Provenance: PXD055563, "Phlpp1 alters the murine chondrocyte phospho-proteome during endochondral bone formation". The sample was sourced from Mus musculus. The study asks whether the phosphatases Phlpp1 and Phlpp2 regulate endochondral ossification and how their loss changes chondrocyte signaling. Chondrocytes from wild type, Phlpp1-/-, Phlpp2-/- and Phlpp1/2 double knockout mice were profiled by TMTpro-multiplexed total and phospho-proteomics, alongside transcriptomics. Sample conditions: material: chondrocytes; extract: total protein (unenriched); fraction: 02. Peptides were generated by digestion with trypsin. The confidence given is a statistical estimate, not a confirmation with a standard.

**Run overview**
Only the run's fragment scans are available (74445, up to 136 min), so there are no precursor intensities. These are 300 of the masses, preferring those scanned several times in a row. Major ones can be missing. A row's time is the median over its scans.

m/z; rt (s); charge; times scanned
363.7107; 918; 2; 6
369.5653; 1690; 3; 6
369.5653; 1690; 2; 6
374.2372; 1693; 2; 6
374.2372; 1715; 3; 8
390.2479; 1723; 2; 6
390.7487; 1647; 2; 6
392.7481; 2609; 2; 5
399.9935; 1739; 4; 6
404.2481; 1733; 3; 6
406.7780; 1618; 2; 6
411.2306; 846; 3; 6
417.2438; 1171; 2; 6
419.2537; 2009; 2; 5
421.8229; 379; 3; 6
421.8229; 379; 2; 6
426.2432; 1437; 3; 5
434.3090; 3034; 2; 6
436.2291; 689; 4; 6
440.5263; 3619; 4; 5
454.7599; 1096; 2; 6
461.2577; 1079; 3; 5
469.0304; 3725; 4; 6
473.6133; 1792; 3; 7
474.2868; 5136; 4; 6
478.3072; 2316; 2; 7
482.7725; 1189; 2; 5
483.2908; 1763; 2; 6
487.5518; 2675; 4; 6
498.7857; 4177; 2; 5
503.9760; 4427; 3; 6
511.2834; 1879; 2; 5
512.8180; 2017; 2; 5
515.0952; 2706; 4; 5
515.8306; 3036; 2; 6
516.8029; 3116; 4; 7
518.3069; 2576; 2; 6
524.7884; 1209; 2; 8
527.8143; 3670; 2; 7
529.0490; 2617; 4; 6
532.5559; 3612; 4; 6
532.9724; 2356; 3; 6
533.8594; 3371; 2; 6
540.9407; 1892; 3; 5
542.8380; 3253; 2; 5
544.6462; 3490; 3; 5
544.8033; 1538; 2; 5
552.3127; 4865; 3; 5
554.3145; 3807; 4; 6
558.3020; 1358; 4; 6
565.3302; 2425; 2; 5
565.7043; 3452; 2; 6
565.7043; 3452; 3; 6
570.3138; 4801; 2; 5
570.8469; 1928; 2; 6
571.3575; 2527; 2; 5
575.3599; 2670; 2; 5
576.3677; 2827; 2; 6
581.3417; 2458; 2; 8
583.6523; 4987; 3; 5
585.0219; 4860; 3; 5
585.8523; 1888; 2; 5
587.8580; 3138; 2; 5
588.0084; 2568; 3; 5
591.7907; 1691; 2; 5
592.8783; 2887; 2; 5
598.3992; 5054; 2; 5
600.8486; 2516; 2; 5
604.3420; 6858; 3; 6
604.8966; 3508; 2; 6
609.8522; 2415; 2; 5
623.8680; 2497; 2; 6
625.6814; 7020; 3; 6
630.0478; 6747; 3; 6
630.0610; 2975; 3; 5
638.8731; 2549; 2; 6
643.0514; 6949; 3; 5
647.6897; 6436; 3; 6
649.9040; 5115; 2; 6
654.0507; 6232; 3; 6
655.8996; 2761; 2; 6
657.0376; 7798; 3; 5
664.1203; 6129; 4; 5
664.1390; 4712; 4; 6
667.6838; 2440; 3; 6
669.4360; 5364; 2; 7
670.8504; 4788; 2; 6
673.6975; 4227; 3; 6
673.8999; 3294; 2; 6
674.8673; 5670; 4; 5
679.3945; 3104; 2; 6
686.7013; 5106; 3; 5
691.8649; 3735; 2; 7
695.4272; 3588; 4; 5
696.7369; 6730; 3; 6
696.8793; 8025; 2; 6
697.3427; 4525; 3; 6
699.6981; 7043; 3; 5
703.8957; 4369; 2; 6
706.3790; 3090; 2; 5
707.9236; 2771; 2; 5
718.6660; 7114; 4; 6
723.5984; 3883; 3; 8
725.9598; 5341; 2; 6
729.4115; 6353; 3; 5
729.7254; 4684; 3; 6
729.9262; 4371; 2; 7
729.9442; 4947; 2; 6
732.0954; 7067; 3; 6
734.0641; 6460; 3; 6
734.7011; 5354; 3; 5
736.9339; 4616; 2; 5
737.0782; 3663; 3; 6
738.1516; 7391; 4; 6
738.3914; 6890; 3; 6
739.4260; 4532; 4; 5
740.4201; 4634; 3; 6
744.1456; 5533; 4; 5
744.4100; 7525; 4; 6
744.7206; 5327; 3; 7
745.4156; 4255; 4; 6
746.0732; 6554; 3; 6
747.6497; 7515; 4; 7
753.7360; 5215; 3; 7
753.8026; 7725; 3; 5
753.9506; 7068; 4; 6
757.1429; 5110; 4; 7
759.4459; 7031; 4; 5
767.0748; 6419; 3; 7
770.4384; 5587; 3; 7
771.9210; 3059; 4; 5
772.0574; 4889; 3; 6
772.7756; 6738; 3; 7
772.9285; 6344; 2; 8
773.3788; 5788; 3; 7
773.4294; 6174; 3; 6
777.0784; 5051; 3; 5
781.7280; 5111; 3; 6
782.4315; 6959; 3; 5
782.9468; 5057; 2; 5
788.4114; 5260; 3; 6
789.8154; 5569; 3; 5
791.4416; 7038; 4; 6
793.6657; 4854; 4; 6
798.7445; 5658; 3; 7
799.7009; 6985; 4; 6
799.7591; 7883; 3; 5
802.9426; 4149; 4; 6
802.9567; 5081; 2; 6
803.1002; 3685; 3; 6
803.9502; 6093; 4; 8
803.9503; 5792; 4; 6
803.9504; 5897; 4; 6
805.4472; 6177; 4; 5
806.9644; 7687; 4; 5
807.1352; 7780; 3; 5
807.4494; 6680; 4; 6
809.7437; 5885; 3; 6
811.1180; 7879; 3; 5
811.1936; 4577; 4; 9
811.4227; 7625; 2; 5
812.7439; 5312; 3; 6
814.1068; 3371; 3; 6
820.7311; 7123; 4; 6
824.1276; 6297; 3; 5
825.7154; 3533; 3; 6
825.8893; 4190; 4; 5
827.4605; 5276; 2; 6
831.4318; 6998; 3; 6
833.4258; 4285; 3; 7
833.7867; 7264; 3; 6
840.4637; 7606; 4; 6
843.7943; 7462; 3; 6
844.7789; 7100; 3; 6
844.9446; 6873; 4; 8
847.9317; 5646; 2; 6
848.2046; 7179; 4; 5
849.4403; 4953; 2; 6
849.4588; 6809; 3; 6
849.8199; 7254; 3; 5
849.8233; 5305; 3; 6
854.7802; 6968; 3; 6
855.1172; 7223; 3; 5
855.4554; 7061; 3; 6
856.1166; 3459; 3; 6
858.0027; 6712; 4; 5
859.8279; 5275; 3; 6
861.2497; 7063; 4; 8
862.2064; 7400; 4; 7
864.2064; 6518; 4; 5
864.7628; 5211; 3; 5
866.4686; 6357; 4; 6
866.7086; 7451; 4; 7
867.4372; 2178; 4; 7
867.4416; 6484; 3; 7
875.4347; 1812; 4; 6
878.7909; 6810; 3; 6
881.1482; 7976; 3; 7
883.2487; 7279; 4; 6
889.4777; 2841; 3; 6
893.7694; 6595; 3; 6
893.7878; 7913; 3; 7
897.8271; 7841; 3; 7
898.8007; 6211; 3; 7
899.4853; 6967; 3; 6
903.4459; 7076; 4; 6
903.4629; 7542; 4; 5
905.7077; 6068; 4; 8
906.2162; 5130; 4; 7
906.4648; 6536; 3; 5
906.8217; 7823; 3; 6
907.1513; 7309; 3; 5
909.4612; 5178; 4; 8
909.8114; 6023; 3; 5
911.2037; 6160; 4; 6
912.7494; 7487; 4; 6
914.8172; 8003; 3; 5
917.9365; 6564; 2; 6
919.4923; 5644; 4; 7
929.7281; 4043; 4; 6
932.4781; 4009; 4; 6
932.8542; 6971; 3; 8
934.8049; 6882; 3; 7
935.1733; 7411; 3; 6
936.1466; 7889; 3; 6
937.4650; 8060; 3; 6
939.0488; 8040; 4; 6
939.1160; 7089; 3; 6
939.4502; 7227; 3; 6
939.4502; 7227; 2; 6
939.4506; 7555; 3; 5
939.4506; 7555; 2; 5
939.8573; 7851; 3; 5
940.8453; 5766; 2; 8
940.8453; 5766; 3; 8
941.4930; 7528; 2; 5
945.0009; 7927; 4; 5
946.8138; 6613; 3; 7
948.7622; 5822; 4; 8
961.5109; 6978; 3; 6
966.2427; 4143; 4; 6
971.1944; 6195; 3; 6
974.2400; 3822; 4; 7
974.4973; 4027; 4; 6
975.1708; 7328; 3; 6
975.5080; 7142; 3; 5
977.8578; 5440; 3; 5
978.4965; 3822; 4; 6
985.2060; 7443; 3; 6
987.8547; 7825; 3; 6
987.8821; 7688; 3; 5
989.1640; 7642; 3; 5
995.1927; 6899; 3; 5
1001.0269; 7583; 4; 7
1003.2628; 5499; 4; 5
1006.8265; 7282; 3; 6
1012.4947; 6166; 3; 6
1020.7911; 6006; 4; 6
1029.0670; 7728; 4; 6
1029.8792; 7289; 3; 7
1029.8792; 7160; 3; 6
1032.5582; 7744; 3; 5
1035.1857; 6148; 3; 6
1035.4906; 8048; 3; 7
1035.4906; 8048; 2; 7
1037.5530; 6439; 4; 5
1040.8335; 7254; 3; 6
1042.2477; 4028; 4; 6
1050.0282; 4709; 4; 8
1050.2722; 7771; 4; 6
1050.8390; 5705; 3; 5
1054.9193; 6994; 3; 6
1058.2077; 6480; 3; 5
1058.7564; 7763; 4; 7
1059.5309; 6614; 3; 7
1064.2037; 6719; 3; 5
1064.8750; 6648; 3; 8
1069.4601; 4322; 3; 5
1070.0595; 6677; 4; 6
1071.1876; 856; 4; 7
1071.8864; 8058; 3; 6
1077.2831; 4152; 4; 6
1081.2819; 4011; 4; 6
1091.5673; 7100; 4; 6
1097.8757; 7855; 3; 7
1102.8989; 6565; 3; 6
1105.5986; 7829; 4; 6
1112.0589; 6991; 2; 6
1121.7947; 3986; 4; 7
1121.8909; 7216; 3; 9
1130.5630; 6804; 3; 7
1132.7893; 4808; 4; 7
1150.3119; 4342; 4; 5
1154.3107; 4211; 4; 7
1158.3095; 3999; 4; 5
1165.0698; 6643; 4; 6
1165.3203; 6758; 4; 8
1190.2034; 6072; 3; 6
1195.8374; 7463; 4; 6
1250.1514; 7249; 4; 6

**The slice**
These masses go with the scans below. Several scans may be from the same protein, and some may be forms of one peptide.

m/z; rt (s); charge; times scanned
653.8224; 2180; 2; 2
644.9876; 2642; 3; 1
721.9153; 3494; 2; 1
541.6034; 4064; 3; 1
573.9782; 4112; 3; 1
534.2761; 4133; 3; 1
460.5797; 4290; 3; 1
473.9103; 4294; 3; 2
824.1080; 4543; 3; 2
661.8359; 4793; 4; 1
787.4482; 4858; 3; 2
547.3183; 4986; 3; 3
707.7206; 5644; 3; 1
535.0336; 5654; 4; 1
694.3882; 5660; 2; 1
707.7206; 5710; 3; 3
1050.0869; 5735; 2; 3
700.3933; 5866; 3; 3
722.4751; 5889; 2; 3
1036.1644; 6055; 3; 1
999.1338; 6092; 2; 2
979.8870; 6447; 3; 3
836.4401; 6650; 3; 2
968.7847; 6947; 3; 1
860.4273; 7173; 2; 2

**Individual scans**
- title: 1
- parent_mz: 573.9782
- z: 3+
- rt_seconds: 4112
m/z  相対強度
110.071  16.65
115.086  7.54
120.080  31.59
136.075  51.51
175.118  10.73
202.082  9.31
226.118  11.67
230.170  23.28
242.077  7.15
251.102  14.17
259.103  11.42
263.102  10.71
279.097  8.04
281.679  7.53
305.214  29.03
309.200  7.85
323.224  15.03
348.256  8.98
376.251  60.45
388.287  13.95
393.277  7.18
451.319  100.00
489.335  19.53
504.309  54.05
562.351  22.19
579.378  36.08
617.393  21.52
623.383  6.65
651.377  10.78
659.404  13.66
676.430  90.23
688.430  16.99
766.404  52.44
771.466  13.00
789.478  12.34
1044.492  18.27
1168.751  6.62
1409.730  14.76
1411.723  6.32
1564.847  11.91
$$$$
Sequence: [+304.2071]-AQFDYDPQK[+304.2071]
ID confidence: 99%
From: 55 kDa erythrocyte membrane protein (Mpp1, P70290)
Peak identities: 120.080 Imm-F | 136.075 Imm-Y | 226.118 internal PQ | 251.102 internal DY-CO | 263.102 internal FD | 279.097 internal DY | 281.679 y2-NH3^2+ | 305.214 intact tag | 348.256 a1 | 376.251 b1 | 451.319 y1 | 504.309 b2 | 562.351 y2-NH3 | 579.378 y2 | 623.383 a3 | 651.377 b3 | 659.404 y3-NH3 | 676.430 y3 | 766.404 b4 | 1044.492 b6

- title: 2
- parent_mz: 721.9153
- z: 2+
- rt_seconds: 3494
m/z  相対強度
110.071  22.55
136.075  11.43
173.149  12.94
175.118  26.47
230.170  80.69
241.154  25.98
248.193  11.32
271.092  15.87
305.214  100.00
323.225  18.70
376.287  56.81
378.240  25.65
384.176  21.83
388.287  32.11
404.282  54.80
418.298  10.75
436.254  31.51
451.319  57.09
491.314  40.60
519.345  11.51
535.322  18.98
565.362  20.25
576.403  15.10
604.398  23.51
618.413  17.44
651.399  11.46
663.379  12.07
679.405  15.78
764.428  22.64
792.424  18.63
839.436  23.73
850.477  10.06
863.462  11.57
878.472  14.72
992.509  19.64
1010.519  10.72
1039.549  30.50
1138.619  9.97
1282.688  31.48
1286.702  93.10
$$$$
Sequence: [+304.2071]-VSLC[+57.0215]NNK[+304.2071]
ID confidence: 99%
From: Cation-independent mannose-6-phosphate receptor (Igf2r, Q07113) (or a close relative)
Peak identities: 305.214 intact tag | 376.287 a1 | 404.282 b1 | 451.319 y1 | 491.314 b2 | 565.362 y2 | 576.403 a3 | 604.398 b3 | 679.405 y3 | 764.428 b4 | 839.436 y4 | 850.477 a5 | 878.472 b5 | 992.509 b6 | 1039.549 y6

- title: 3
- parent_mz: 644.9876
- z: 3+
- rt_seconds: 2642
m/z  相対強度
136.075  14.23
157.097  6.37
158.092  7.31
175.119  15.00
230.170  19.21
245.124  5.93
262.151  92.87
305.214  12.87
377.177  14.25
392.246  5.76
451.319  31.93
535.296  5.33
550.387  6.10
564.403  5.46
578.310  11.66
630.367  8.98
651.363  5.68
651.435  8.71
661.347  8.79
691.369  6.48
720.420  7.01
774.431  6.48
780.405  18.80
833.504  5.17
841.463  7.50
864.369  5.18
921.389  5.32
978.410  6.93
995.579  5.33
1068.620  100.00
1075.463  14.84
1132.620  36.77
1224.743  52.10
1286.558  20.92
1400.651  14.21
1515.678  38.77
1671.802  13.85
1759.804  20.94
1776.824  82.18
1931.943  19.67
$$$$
Sequence: [+304.2071]-WRPNPGGPSTSDDSR
ID confidence: 99%
From: Zinc finger CCHC-type and RNA-binding motif-containing protein 1 (Zcrb1, Q9CZ96)
Peak identities: 158.092 y1-NH3 | 175.119 y1 | 245.124 y2-NH3 | 262.151 y2 | 305.214 intact tag | 377.177 y3 | 535.296 b7^2+ | 630.367 b2-NH3 | 841.463 b4-NH3 | 864.369 y8 | 921.389 y9 | 978.410 y10 | 1075.463 y11 | 1286.558 y13 | 1671.802 b13

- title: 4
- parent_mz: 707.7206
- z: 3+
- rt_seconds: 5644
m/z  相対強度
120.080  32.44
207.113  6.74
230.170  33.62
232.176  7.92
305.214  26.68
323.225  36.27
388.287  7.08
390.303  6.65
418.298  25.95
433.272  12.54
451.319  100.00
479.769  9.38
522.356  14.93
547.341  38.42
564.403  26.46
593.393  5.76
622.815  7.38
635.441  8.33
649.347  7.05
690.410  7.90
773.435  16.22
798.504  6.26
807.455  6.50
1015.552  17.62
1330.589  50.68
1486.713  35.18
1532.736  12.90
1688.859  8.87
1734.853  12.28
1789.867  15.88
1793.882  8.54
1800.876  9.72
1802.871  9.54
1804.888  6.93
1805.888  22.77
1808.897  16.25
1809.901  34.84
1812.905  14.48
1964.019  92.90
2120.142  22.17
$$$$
Sequence: [+304.2071]-QVQSLTC[+57.0215]EVDALK[+304.2071] and a sodium ion in place of a proton (+21.982 Da), position not fixed by the fragments
ID confidence: 40%
From: Vimentin (Vim, P20152), if the peptide is right
Peak identities: 305.214 intact tag | 433.272 b1 | 451.319 y1 | 564.403 y2 | 622.815 y8-NH3^2+ | 635.441 y3 | 1486.713 b10

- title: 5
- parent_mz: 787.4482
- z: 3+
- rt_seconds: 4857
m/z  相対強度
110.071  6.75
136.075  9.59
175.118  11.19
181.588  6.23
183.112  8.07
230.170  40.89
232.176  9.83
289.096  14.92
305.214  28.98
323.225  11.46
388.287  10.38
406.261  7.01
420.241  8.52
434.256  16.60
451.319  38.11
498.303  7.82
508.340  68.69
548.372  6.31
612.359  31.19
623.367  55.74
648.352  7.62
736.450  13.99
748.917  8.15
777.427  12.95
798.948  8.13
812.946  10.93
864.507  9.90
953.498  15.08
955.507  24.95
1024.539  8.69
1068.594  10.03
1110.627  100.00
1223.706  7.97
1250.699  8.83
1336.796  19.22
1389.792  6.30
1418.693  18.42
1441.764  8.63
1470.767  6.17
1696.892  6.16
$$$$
Sequence: [+304.2071]-EK[+304.2071]EDLLC[+57.0215]GAIN[+0.9840]GK[+304.2071]
ID confidence: 99%
From: Cation-independent mannose-6-phosphate receptor (Igf2r, Q07113)
Peak identities: 289.096 internal C[+57.0215]GA | 305.214 intact tag | 406.261 a1 | 434.256 b1 | 451.319 y1 | 498.303 b3^2+ | 508.340 y2 | 612.359 b5^2+ | 623.367 y3 | 736.450 y4 | 748.917 b7^2+ | 777.427 b8^2+ | 812.946 b9^2+ | 864.507 y6 | 955.507 b12^2+ | 1024.539 y7 | 1110.627 b4 | 1223.706 b5 | 1250.699 y9 | 1336.796 b6

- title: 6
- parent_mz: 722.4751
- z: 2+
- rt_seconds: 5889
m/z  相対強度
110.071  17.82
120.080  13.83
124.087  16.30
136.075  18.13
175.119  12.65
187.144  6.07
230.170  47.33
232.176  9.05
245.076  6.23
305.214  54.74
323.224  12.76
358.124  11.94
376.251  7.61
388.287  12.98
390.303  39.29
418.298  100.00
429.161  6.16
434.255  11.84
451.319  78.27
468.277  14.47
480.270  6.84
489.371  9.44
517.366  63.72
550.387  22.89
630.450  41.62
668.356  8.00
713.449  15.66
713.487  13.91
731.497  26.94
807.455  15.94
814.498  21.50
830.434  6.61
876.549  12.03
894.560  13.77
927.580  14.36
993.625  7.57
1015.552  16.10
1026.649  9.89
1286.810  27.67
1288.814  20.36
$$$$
Sequence: [+304.2071]-LVLTYVK[+304.2071]
ID confidence: 99%
From: Cation-independent mannose-6-phosphate receptor (Igf2r, Q07113)
Peak identities: 136.075 Imm-Y | 305.214 intact tag | 390.303 a1 | 418.298 b1 | 451.319 y1 | 489.371 a2 | 517.366 b2 | 550.387 y2 | 630.450 b3 | 713.449 y3 | 713.487 b4-H2O | 731.497 b4 | 814.498 y4 | 876.549 b5-H2O | 894.560 b5 | 927.580 y5 | 993.625 b6 | 1026.649 y6

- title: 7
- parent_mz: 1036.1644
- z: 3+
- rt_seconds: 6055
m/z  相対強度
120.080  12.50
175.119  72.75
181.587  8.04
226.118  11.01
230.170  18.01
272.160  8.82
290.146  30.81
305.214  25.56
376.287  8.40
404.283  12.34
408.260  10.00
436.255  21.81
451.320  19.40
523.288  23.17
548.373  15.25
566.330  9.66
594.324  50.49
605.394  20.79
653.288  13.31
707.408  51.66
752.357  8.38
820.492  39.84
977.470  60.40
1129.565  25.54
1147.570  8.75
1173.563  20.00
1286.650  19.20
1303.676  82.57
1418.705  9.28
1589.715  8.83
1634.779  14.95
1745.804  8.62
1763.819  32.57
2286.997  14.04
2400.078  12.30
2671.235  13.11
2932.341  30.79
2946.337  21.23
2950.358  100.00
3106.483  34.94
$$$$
Sequence: [+304.2071]-MSAIIFTC[+57.0215]DESEDIGRPQVFSEDR
ID confidence: 99%
From: Cation-independent mannose-6-phosphate receptor (Igf2r, Q07113)
Peak identities: 120.080 Imm-F | 175.119 y1 | 226.118 internal PQ | 272.160 internal SAI | 290.146 y2 | 305.214 intact tag | 408.260 a1 | 436.255 b1 | 523.288 b2 | 566.330 a3 | 594.324 b3 | 653.288 y5 | 707.408 b4 | 752.357 y6 | 820.492 b5 | 977.470 y8 | 1173.563 y10-NH3 | 1286.650 y11-NH3 | 1303.676 y11 | 1418.705 y12 | 1634.779 y14 | 1745.804 y15-H2O | 1763.819 y15 | 2286.997 y19 | 2400.078 y20 | 2671.235 y23 | 3106.483 precursor

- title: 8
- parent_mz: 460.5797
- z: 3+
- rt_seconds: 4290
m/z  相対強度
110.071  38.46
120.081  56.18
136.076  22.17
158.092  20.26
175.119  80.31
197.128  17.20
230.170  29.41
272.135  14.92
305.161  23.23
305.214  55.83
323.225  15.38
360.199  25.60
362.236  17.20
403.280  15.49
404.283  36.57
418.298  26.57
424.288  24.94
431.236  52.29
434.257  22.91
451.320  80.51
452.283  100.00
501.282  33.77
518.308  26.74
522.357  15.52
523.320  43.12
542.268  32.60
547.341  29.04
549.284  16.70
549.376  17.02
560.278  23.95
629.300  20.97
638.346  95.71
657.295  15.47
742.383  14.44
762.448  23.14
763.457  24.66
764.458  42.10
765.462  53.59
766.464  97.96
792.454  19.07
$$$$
Sequence: [+304.2071]-FADLS[-18.0106]EAANR
ID confidence: 85%
From: Vimentin (Vim, P20152)
Peak identities: 120.081 Imm-F | 158.092 y1-NH3 | 175.119 y1 | 272.135 y2-NH3 | 305.214 intact tag | 360.199 y3 | 424.288 a1 | 431.236 y4 | 452.283 b1 | 523.320 b2 | 542.268 y5-H2O | 560.278 y5 | 629.300 y6 | 638.346 b3 | 742.383 y7

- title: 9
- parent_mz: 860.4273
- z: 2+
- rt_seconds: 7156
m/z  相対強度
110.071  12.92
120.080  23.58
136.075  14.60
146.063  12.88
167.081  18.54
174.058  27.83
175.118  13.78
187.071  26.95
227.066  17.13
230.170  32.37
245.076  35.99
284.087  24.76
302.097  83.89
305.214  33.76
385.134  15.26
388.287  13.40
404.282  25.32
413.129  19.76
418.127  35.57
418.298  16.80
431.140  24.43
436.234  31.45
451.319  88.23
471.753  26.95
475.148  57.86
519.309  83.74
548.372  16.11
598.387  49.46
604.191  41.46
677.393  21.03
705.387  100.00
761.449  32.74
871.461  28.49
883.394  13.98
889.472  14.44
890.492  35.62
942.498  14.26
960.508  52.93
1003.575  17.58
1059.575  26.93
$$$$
Sequence: [+42.0106]-MEDGELIEYFK[+304.2071]
ID confidence: 99%
From: Translation initiation factor eIF2B subunit alpha (Eif2b1, Q99LC8)
Peak identities: 120.080 Imm-F | 136.075 Imm-Y | 146.063 a1 | 174.058 b1 | 284.087 internal EDG-H2O | 302.097 internal EDG | 305.214 intact tag | 418.127 b3 | 431.140 internal EDGE | 451.319 y1 | 475.148 b4 | 598.387 y2 | 604.191 b5 | 761.449 y3 | 890.492 y4 | 1003.575 y5

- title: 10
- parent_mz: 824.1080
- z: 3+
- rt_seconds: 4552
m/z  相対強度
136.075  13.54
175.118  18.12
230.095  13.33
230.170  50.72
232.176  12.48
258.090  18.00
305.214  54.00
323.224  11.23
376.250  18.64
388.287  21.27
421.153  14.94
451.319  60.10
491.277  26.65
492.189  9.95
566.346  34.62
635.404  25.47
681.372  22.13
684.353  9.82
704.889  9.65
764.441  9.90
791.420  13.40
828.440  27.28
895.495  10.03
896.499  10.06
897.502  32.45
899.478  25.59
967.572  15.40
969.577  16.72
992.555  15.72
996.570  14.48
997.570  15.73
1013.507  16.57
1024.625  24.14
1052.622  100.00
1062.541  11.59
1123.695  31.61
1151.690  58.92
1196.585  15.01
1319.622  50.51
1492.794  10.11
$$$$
Sequence: [+304.2071]-ADK[+304.2071]EVPC[+57.0215]YAFDDK[+304.2071]
ID confidence: 99%
From: Cation-independent mannose-6-phosphate receptor (Igf2r, Q07113)
Peak identities: 136.075 Imm-Y | 230.095 internal PC[+57.0215]-CO | 258.090 internal PC[+57.0215] | 305.214 intact tag | 376.250 b1 | 421.153 internal PC[+57.0215]Y | 451.319 y1 | 491.277 b2 | 492.189 internal PC[+57.0215]YA | 566.346 y2 | 681.372 y3 | 704.889 b7^2+ | 828.440 y4 | 899.478 y5 | 1024.625 a4 | 1052.622 b4 | 1062.541 y6 | 1123.695 a5 | 1151.690 b5 | 1319.622 y8

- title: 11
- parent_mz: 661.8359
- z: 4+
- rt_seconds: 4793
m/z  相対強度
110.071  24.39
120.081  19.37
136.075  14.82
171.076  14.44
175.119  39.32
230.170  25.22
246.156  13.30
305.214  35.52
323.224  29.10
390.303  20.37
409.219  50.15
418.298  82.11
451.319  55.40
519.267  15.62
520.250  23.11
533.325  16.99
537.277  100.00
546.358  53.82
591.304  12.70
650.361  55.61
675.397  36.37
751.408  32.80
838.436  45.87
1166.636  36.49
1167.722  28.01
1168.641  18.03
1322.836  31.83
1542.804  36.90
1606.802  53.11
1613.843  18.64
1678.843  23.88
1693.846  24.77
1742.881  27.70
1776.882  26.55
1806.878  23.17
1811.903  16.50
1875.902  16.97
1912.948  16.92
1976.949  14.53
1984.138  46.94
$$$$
Sequence: [+304.2071]-LQEEM[+15.9949]LQREEAESTLQSFR
ID confidence: 99%
From: Vimentin (Vim, P20152)
Peak identities: 120.081 Imm-F | 175.119 y1 | 305.214 intact tag | 390.303 a1 | 409.219 y3 | 418.298 b1 | 519.267 y4-H2O | 520.250 y4-NH3 | 537.277 y4 | 546.358 b2 | 650.361 y5 | 675.397 b3 | 751.408 y6 | 838.436 y7 | 1542.804 b10-CH4SO | 1606.802 b10 | 1613.843 b11-CH4SO | 1693.846 y14 | 1742.881 b12-CH4SO | 1776.882 y15-CH4SO | 1806.878 b12 | 1875.902 b13-H2O | 1976.949 b14-H2O

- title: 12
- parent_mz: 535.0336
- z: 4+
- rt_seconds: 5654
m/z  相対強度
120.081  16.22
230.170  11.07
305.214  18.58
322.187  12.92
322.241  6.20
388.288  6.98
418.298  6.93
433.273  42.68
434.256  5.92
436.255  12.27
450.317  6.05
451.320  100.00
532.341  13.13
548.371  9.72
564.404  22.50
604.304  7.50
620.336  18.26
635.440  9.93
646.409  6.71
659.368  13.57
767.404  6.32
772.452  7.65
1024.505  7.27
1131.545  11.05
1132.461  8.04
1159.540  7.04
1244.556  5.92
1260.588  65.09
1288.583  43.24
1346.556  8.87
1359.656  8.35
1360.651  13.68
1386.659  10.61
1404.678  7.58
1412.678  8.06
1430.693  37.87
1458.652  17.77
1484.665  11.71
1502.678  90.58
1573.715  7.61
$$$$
Sequence: [+304.2071]-QVQSLTC[+57.0215]EVDALK[+304.2071] with a calcium ion in place of two protons (+37.947 Da) (unlocalised)
ID confidence: 90%
From: Vimentin (Vim, P20152)
Peak identities: 305.214 intact tag | 433.273 b1 | 451.320 y1 | 532.341 b2 | 564.404 y2 | 635.440 y3 | 1159.540 y7-NH3 | 1260.588 y8-NH3 | 1288.583 b8 | 1484.665 b10-H2O | 1502.678 b10 | 1573.715 b11

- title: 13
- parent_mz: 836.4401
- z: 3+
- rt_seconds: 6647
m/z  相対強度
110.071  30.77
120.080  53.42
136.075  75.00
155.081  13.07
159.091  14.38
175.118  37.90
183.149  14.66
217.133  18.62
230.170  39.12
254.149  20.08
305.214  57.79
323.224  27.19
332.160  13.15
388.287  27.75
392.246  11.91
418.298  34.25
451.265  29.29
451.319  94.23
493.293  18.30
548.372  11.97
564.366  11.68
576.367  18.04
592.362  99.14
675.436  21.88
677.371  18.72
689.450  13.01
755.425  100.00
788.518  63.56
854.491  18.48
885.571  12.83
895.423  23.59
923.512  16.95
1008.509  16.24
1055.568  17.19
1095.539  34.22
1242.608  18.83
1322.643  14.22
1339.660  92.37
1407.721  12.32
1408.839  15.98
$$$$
Sequence: [+304.2071]-STVYVSNLPFSLTNNDLYR
ID confidence: 99%
From: Zinc finger CCHC-type and RNA-binding motif-containing protein 1 (Zcrb1, Q9CZ96)
Peak identities: 120.080 Imm-F | 136.075 Imm-Y | 175.118 y1 | 305.214 intact tag | 332.160 y5-NH3^2+ | 392.246 b1 | 451.265 y3 | 493.293 b2 | 564.366 a3 | 592.362 b3 | 755.425 b4 | 854.491 b5 | 895.423 y7 | 923.512 b6-H2O | 1008.509 y8 | 1055.568 b7 | 1095.539 y9 | 1242.608 y10 | 1322.643 y11-NH3 | 1339.660 y11

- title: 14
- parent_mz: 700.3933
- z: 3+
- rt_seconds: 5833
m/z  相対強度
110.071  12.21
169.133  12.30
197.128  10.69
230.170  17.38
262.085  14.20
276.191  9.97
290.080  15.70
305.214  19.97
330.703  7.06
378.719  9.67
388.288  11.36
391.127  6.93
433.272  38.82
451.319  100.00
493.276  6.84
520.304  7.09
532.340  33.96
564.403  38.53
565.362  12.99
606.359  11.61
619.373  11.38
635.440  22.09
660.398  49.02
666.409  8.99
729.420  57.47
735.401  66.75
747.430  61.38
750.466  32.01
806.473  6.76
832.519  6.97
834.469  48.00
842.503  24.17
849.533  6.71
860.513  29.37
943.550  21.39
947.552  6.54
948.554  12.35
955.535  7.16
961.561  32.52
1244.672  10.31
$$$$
Relative to scan 12, this peptide measures about 37.95 Da lighter. Recurring here: scan 12's b1, b2, y1, y2 and y3.
Sequence: [+304.2071]-QVQSLTC[+57.0215]EVDALK[+304.2071]
ID confidence: 99%
From: Vimentin (Vim, P20152)
Peak identities: 262.085 internal TC[+57.0215] | 290.080 internal C[+57.0215]E | 305.214 intact tag | 391.127 internal TC[+57.0215]E | 433.272 b1 | 451.319 y1 | 532.340 b2 | 564.403 y2 | 635.440 y3 | 660.398 b3 | 729.420 b4-H2O | 747.430 b4 | 750.466 y4 | 832.519 a5 | 842.503 b5-H2O | 849.533 y5 | 860.513 b5 | 943.550 b6-H2O | 961.561 b6

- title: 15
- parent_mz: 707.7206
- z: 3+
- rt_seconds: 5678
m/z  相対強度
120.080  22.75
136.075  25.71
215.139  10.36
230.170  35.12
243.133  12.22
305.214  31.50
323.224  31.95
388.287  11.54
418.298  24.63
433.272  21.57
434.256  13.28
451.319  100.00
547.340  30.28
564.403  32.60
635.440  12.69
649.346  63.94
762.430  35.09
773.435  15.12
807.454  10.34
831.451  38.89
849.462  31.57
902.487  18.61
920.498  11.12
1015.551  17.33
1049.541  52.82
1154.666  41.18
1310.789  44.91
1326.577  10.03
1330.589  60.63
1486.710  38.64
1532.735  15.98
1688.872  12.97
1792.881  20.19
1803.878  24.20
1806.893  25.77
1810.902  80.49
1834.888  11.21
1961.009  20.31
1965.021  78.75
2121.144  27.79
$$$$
Sequence: [+304.2071]-QVQSLTC[+57.0215]EVDALK[+304.2071] and a sodium ion in place of a proton (+21.982 Da), position not fixed by the fragments
ID confidence: 35%
From: Vimentin (Vim, P20152), if the peptide is right
Peak identities: 305.214 intact tag | 433.272 b1 | 451.319 y1 | 564.403 y2 | 635.440 y3 | 1486.710 b10 | 1688.872 y12 | 2121.144 precursor

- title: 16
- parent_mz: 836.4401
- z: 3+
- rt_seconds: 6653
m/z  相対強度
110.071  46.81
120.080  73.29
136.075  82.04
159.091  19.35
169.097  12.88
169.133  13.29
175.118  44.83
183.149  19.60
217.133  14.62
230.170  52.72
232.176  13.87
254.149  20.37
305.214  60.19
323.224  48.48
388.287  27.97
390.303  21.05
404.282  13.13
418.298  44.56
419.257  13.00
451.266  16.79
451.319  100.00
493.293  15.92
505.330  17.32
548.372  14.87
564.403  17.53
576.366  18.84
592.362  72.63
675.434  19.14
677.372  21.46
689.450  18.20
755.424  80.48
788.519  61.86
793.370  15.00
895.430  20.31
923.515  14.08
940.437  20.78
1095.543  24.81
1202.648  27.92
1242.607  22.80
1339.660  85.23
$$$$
Same precursor as scan 13 and at about the same time. Recurring here: scan 13's b3, b4, y1, y3, y7, y9, y10 and y11.
Sequence: [+304.2071]-STVYVSNLPFSLTNNDLYR
ID confidence: 99%
From: Zinc finger CCHC-type and RNA-binding motif-containing protein 1 (Zcrb1, Q9CZ96)
Peak identities: 120.080 Imm-F | 136.075 Imm-Y | 175.118 y1 | 305.214 intact tag | 451.266 y3 | 493.293 b2 | 592.362 b3 | 755.424 b4 | 895.430 y7 | 923.515 b6-H2O | 1095.543 y9 | 1242.607 y10 | 1339.660 y11

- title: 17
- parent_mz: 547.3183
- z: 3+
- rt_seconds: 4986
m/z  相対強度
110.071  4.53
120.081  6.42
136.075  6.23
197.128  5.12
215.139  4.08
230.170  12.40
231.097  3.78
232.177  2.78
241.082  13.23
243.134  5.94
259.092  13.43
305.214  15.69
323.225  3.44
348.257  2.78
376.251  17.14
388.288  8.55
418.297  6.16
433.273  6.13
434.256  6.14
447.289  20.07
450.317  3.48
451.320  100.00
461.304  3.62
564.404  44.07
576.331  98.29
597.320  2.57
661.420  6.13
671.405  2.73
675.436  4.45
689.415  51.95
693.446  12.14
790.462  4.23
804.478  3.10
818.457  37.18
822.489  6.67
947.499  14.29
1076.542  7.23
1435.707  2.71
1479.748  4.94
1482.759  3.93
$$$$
Sequence: [+304.2071]-AAELEEELK[+304.2071]
ID confidence: 99%
From: Protein phosphatase 1 regulatory subunit 12C (Ppp1r12c, Q3UMT1)
Peak identities: 215.139 internal EL-CO | 231.097 internal EE-CO | 241.082 internal EE-H2O | 243.134 internal EL | 259.092 internal EE | 305.214 intact tag | 348.257 a1 | 376.251 b1 | 447.289 b2 | 451.320 y1 | 564.404 y2 | 576.331 b3 | 661.420 a4 | 671.405 b4-H2O | 675.436 y3-H2O | 689.415 b4 | 693.446 y3 | 790.462 a5 | 804.478 y4-H2O | 818.457 b5 | 822.489 y4 | 947.499 b6 | 1076.542 b7

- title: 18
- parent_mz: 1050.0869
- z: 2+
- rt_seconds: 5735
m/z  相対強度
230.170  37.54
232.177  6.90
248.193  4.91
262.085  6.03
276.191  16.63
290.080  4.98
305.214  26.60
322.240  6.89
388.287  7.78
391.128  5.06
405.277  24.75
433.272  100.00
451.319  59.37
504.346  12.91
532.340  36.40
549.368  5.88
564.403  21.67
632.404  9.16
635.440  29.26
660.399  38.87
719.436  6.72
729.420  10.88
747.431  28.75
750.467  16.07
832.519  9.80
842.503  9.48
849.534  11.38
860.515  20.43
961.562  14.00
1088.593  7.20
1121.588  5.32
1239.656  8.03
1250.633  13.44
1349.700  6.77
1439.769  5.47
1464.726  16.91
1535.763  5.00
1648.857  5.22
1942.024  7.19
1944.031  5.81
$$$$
The same neutral mass as scan 14, at another charge, but 2 min earlier. The peaks in common include that scan's b4, b5, b6, y1, y2, y3, y4 and y5.
Sequence: [+304.2071]-QVQSLTC[+57.0215]EVDALK[+304.2071]
ID confidence: 99%
From: Vimentin (Vim, P20152)
Peak identities: 262.085 internal TC[+57.0215] | 290.080 internal C[+57.0215]E | 305.214 intact tag | 391.128 internal TC[+57.0215]E | 405.277 a1 | 433.272 b1 | 451.319 y1 | 504.346 a2 | 532.340 b2 | 564.403 y2 | 632.404 a3 | 635.440 y3 | 660.399 b3 | 719.436 a4 | 729.420 b4-H2O | 747.431 b4 | 750.467 y4 | 832.519 a5 | 842.503 b5-H2O | 849.534 y5 | 860.515 b5 | 961.562 b6 | 1121.588 b7 | 1239.656 y8 | 1250.633 b8 | 1349.700 b9 | 1439.769 y10 | 1464.726 b10 | 1535.763 b11 | 1648.857 b12

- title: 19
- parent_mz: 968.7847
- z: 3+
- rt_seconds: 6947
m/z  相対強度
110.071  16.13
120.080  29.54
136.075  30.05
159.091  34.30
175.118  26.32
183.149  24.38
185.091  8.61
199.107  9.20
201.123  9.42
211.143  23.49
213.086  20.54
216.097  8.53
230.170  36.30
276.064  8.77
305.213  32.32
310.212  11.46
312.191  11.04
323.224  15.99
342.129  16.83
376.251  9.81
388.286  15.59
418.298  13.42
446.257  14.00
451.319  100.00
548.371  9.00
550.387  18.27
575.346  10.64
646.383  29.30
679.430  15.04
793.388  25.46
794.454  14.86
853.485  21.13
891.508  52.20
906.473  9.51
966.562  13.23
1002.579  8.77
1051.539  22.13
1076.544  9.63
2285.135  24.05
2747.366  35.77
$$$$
Sequence: TNDC[+57.0215]DFVFEWETPIVC[+57.0215]PDEVK[+304.2071]
ID confidence: 90%
From: Cation-independent mannose-6-phosphate receptor (Igf2r, Q07113)
Peak identities: 120.080 Imm-F | 159.091 Imm-W | 216.097 b2 | 305.213 intact tag | 310.212 internal PIV | 312.191 internal TPI | 342.129 internal PDE | 446.257 y5^2+ | 451.319 y1 | 550.387 y2 | 679.430 y3 | 794.454 y4 | 891.508 y5 | 1051.539 y6 | 1076.544 y15^2+

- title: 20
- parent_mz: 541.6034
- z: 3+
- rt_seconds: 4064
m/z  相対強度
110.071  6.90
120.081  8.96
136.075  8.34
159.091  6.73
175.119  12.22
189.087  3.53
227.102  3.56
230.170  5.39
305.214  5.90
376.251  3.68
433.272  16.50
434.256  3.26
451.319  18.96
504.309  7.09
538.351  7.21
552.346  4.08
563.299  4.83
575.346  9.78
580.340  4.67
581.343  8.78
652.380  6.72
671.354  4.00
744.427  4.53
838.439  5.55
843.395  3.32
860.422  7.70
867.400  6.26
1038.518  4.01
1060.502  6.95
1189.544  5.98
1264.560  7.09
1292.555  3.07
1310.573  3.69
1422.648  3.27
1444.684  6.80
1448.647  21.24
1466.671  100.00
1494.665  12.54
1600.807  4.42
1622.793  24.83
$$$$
Sequence: [+304.2071]-EEAESTLQSFR and a sodium ion in place of a proton (+21.982 Da), position not fixed by the fragments
ID confidence: 40%
From: Vimentin (Vim, P20152), if the peptide is right
Peak identities: 120.081 Imm-F | 175.119 y1 | 305.214 intact tag | 434.256 b1 | 563.299 b2 | 838.439 y7 | 1060.502 y9 | 1189.544 y10 | 1622.793 precursor

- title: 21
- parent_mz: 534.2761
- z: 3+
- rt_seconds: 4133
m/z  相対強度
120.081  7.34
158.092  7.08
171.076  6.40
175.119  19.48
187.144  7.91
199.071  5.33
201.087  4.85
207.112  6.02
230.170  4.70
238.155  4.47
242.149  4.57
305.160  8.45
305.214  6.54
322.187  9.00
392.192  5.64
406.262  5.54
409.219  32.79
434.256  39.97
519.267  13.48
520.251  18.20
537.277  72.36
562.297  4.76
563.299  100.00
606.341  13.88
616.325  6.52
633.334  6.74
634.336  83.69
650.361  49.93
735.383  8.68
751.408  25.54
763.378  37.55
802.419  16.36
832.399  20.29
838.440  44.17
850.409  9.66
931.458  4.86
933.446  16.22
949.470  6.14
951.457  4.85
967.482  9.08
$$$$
Against scan 11, this peptide measures about 1043.51 Da lighter. Recurring here: scan 11's y1, y3, y4, y5, y6 and y7. Shifted by that mass: that scan's b10 to 563.299 (b2 here), b12 to 763.378 (b4 here).
Sequence: [+304.2071]-EEAESTLQSFR
ID confidence: 99%
From: Vimentin (Vim, P20152)
Peak identities: 120.081 Imm-F | 158.092 y1-NH3 | 175.119 y1 | 201.087 internal EA | 242.149 internal LQ | 305.160 y2-NH3 | 305.214 intact tag | 322.187 y2 | 392.192 y3-NH3 | 406.262 a1 | 409.219 y3 | 434.256 b1 | 519.267 y4-H2O | 520.251 y4-NH3 | 537.277 y4 | 563.299 b2 | 606.341 a3 | 616.325 b3-H2O | 633.334 y5-NH3 | 634.336 b3 | 650.361 y5 | 735.383 a4 | 751.408 y6 | 763.378 b4 | 832.399 b5-H2O | 838.440 y7 | 850.409 b5 | 933.446 b6-H2O | 949.470 y8-H2O | 951.457 b6 | 967.482 y8

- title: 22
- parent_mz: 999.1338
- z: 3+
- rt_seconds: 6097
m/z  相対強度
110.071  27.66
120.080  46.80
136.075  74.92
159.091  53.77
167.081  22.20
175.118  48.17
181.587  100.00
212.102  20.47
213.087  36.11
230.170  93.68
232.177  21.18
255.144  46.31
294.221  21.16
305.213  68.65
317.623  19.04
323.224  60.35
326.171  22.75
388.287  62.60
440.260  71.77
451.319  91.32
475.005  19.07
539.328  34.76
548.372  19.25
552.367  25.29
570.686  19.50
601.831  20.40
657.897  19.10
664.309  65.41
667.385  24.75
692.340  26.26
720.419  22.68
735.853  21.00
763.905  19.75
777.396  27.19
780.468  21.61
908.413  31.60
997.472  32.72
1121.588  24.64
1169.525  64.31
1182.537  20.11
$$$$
Sequence: [+304.2071]-EEETDENETEWLM[+15.9949]EEIQVPAPR picked at isotope +1
ID confidence: 85%
From: Cation-independent mannose-6-phosphate receptor (Igf2r, Q07113)
Peak identities: 159.091 Imm-W | 175.118 y1 | 255.144 y2-NH3 | 305.213 intact tag | 440.260 y4 | 539.328 y5 | 667.385 y6 | 692.340 b3 | 780.468 y7 | 908.413 b5 | 1121.588 y10-CH4SO

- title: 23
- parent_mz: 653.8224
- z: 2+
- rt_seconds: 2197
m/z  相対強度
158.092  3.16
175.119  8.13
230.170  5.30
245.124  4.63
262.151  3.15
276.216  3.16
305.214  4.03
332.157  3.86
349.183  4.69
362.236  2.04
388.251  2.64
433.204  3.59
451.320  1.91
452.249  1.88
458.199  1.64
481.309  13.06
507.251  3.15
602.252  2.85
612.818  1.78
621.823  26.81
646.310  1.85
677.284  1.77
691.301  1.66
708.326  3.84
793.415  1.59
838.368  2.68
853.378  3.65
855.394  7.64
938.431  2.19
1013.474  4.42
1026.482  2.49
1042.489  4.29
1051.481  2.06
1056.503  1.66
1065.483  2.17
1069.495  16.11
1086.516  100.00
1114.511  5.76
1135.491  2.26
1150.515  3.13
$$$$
Sequence: [+304.2071]-M[+15.9949]FGGSGTSSR
ID confidence: 99%
From: Vimentin (Vim, P20152)
Peak identities: 158.092 y1-NH3 | 175.119 y1 | 245.124 y2-NH3 | 262.151 y2 | 305.214 intact tag | 332.157 y3-NH3 | 349.183 y3 | 433.204 y4-NH3 | 452.249 b1 | 507.251 y5 | 621.823 precursor-CH4SO^2+ | 691.301 y8-NH3 | 708.326 y8 | 793.415 b6-CH4SO | 838.368 y9-NH3 | 855.394 y9 | 1114.511 b9-H2O

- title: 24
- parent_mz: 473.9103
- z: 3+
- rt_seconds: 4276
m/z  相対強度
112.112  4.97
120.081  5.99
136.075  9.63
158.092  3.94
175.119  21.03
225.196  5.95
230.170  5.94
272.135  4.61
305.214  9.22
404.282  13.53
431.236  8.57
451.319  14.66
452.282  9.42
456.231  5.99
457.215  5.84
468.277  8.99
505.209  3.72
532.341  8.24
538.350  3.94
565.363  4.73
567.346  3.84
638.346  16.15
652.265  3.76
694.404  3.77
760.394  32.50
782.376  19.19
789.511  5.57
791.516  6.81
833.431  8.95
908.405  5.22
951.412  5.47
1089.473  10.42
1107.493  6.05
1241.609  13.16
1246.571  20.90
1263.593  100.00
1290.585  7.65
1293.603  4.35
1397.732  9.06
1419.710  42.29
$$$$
Sequence: [+304.2071]-FADLSEAANR with a sodium ion in place of a proton (+21.982 Da); the site is not settled
ID confidence: 40%
From: Vimentin (Vim, P20152), if the peptide is right
Peak identities: 120.081 Imm-F | 158.092 y1-NH3 | 175.119 y1 | 272.135 y2-NH3 | 305.214 intact tag | 431.236 y4 | 452.282 b1 | 638.346 b3 | 652.265 y6-NH3 | 782.376 y7 | 951.412 y9-NH3 | 1419.710 precursor

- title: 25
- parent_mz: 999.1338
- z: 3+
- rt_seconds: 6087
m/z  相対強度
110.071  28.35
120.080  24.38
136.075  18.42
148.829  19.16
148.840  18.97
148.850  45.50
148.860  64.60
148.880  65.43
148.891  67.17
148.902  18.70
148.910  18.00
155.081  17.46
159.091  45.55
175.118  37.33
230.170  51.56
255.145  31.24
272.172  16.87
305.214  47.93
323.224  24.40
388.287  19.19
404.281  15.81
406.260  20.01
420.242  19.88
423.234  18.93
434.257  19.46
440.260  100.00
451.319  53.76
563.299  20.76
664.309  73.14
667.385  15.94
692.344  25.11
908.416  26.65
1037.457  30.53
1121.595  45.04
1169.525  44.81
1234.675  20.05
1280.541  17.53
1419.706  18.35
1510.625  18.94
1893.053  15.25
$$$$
Sequence: [+304.2071]-EEETDENETEWLM[+15.9949]EEIQVPAPR picked at isotope +1
ID confidence: 95%
From: Cation-independent mannose-6-phosphate receptor (Igf2r, Q07113)
Peak identities: 159.091 Imm-W | 175.118 y1 | 255.145 y2-NH3 | 272.172 y2 | 305.214 intact tag | 406.260 a1 | 423.234 y4-NH3 | 434.257 b1 | 440.260 y4 | 563.299 b2 | 667.385 y6 | 692.344 b3 | 908.416 b5 | 1037.457 b6 | 1121.595 y10-CH4SO | 1234.675 y11-CH4SO | 1280.541 b8 | 1510.625 b10

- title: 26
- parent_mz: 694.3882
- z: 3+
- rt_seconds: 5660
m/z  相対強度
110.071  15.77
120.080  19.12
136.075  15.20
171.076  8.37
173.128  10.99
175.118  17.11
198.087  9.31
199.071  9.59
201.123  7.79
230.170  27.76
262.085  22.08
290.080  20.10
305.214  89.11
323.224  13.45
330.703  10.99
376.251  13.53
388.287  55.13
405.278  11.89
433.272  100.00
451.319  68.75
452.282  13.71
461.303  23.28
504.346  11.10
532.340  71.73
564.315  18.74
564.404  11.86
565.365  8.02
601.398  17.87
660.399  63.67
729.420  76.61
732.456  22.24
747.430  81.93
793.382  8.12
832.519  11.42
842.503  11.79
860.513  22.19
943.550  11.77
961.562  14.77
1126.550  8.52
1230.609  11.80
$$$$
Relative to scan 14, the neutral mass is about 18.02 Da lighter. Recurring here: scan 14's b1, b2, b3, b4, b5, b6, y1 and y2. Moved by the same mass: scan 14's y4 to 732.456.
Sequence: [+304.2071]-QVQSLTC[+57.0215]EVD[-18.0106]ALK[+304.2071]
ID confidence: 85%
From: Vimentin (Vim, P20152)
Peak identities: 173.128 internal SL-CO | 201.123 internal SL | 262.085 internal TC[+57.0215] | 290.080 internal C[+57.0215]E | 305.214 intact tag | 405.278 a1 | 433.272 b1 | 451.319 y1 | 504.346 a2 | 532.340 b2 | 564.404 y2 | 660.399 b3 | 729.420 b4-H2O | 732.456 y4 | 747.430 b4 | 832.519 a5 | 842.503 b5-H2O | 860.513 b5 | 943.550 b6-H2O | 961.562 b6

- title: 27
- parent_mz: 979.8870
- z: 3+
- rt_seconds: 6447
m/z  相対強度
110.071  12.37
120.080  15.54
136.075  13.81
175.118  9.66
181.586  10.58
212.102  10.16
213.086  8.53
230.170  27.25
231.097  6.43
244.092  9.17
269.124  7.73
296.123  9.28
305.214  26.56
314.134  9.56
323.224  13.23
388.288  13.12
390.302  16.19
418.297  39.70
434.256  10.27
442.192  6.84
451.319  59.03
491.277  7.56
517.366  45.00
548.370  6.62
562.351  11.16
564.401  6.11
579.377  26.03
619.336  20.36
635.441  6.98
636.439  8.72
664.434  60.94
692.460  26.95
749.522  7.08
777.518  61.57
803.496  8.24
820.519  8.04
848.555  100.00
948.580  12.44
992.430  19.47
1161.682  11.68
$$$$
Sequence: [+304.2071]-IVFIAPTDQGTQTEALQQLQK[+304.2071]
ID confidence: 99%
From: 55 kDa erythrocyte membrane protein (Mpp1, P70290)
Peak identities: 120.080 Imm-F | 213.086 internal TE-H2O | 231.097 internal TE | 244.092 internal DQ | 296.123 internal PTD-H2O | 305.214 intact tag | 314.134 internal PTD | 390.302 a1 | 418.297 b1 | 442.192 internal PTDQ | 451.319 y1 | 517.366 b2 | 562.351 y2-NH3 | 579.377 y2 | 636.439 a3 | 664.434 b3 | 692.460 y3 | 749.522 a4 | 777.518 b4 | 803.496 y4-NH3 | 820.519 y4 | 848.555 b5 | 948.580 y5 | 1161.682 b8

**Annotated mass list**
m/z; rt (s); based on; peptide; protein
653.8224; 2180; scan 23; [+304.2071]-M[+15.9949]FGGSGTSSR; Vim
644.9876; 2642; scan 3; [+304.2071]-WRPNPGGPSTSDDSR; Zcrb1
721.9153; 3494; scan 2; [+304.2071]-VSLC[+57.0215]NNK[+304.2071]; Igf2r (or a close relative)
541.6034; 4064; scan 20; [+304.2071]-EEAESTLQSFR + a sodium ion in place of a proton (+21.982 Da) (site open) (only a guess); Vim, if the peptide is right
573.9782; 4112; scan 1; [+304.2071]-AQFDYDPQK[+304.2071]; Mpp1
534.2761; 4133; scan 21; [+304.2071]-EEAESTLQSFR; Vim
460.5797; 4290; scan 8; [+304.2071]-FADLS[-18.0106]EAANR; Vim
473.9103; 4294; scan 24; [+304.2071]-FADLSEAANR, carrying a sodium ion in place of a proton (+21.982 Da) at an undetermined site (only a guess); Vim, if the peptide is right
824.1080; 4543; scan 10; [+304.2071]-ADK[+304.2071]EVPC[+57.0215]YAFDDK[+304.2071]; Igf2r
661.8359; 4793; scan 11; [+304.2071]-LQEEM[+15.9949]LQREEAESTLQSFR; Vim
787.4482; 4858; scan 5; [+304.2071]-EK[+304.2071]EDLLC[+57.0215]GAIN[+0.9840]GK[+304.2071]; Igf2r
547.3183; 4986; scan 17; [+304.2071]-AAELEEELK[+304.2071]; Ppp1r12c
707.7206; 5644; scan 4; [+304.2071]-QVQSLTC[+57.0215]EVDALK[+304.2071] with a sodium ion in place of a proton (+21.982 Da) (unlocalised) (only a guess); Vim, if the peptide is right
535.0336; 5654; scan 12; [+304.2071]-QVQSLTC[+57.0215]EVDALK[+304.2071] with a calcium ion in place of two protons (+37.947 Da) (unlocalised); Vim
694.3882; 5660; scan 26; [+304.2071]-QVQSLTC[+57.0215]EVD[-18.0106]ALK[+304.2071]; Vim
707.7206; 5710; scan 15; [+304.2071]-QVQSLTC[+57.0215]EVDALK[+304.2071] and a sodium ion in place of a proton (+21.982 Da), position not fixed by the fragments (only a guess); Vim, if the peptide is right
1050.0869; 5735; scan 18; [+304.2071]-QVQSLTC[+57.0215]EVDALK[+304.2071]; Vim
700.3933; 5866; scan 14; [+304.2071]-QVQSLTC[+57.0215]EVDALK[+304.2071]; Vim
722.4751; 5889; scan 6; [+304.2071]-LVLTYVK[+304.2071]; Igf2r
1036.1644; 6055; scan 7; [+304.2071]-MSAIIFTC[+57.0215]DESEDIGRPQVFSEDR; Igf2r
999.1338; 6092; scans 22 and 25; [+304.2071]-EEETDENETEWLM[+15.9949]EEIQVPAPR picked at isotope +1; Igf2r
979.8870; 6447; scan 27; [+304.2071]-IVFIAPTDQGTQTEALQQLQK[+304.2071]; Mpp1
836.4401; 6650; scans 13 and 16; [+304.2071]-STVYVSNLPFSLTNNDLYR; Zcrb1
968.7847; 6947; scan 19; TNDC[+57.0215]DFVFEWETPIVC[+57.0215]PDEVK[+304.2071]; Igf2r
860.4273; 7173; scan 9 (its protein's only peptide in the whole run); [+42.0106]-MEDGELIEYFK[+304.2071]; Eif2b1 (rests on one peptide)

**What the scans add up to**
- Scans 1 and 27: 2 peptides of 55 kDa erythrocyte membrane protein (Mpp1, P70290). These scans cover residues 165-173 and 397-417 of its 466 residues.
- Scans 2, 5, 6, 7, 10, 19, 22 and 25: 7 peptides of Cation-independent mannose-6-phosphate receptor (Igf2r, Q07113). These scans cover residues 163-175, 255-261, 366-372, 464-476, 1773-1793, 1943-1966 and 2349-2370 of its 2483 residues. 1 of the peptides could also come from a close relative.
- Scans 3, 13 and 16: 2 peptides of Zinc finger CCHC-type and RNA-binding motif-containing protein 1 (Zcrb1, Q9CZ96). These scans cover residues 10-28 and 185-199 of its 217 residues.
- Scans 8, 11, 12, 14, 18, 21, 23 and 26: 5 peptides of Vimentin (Vim, P20152). These scans cover residues 14-23, 189-207, 295-304 and 322-334 of its 466 residues. Scans 4, 15, 20 and 24 may belong here too.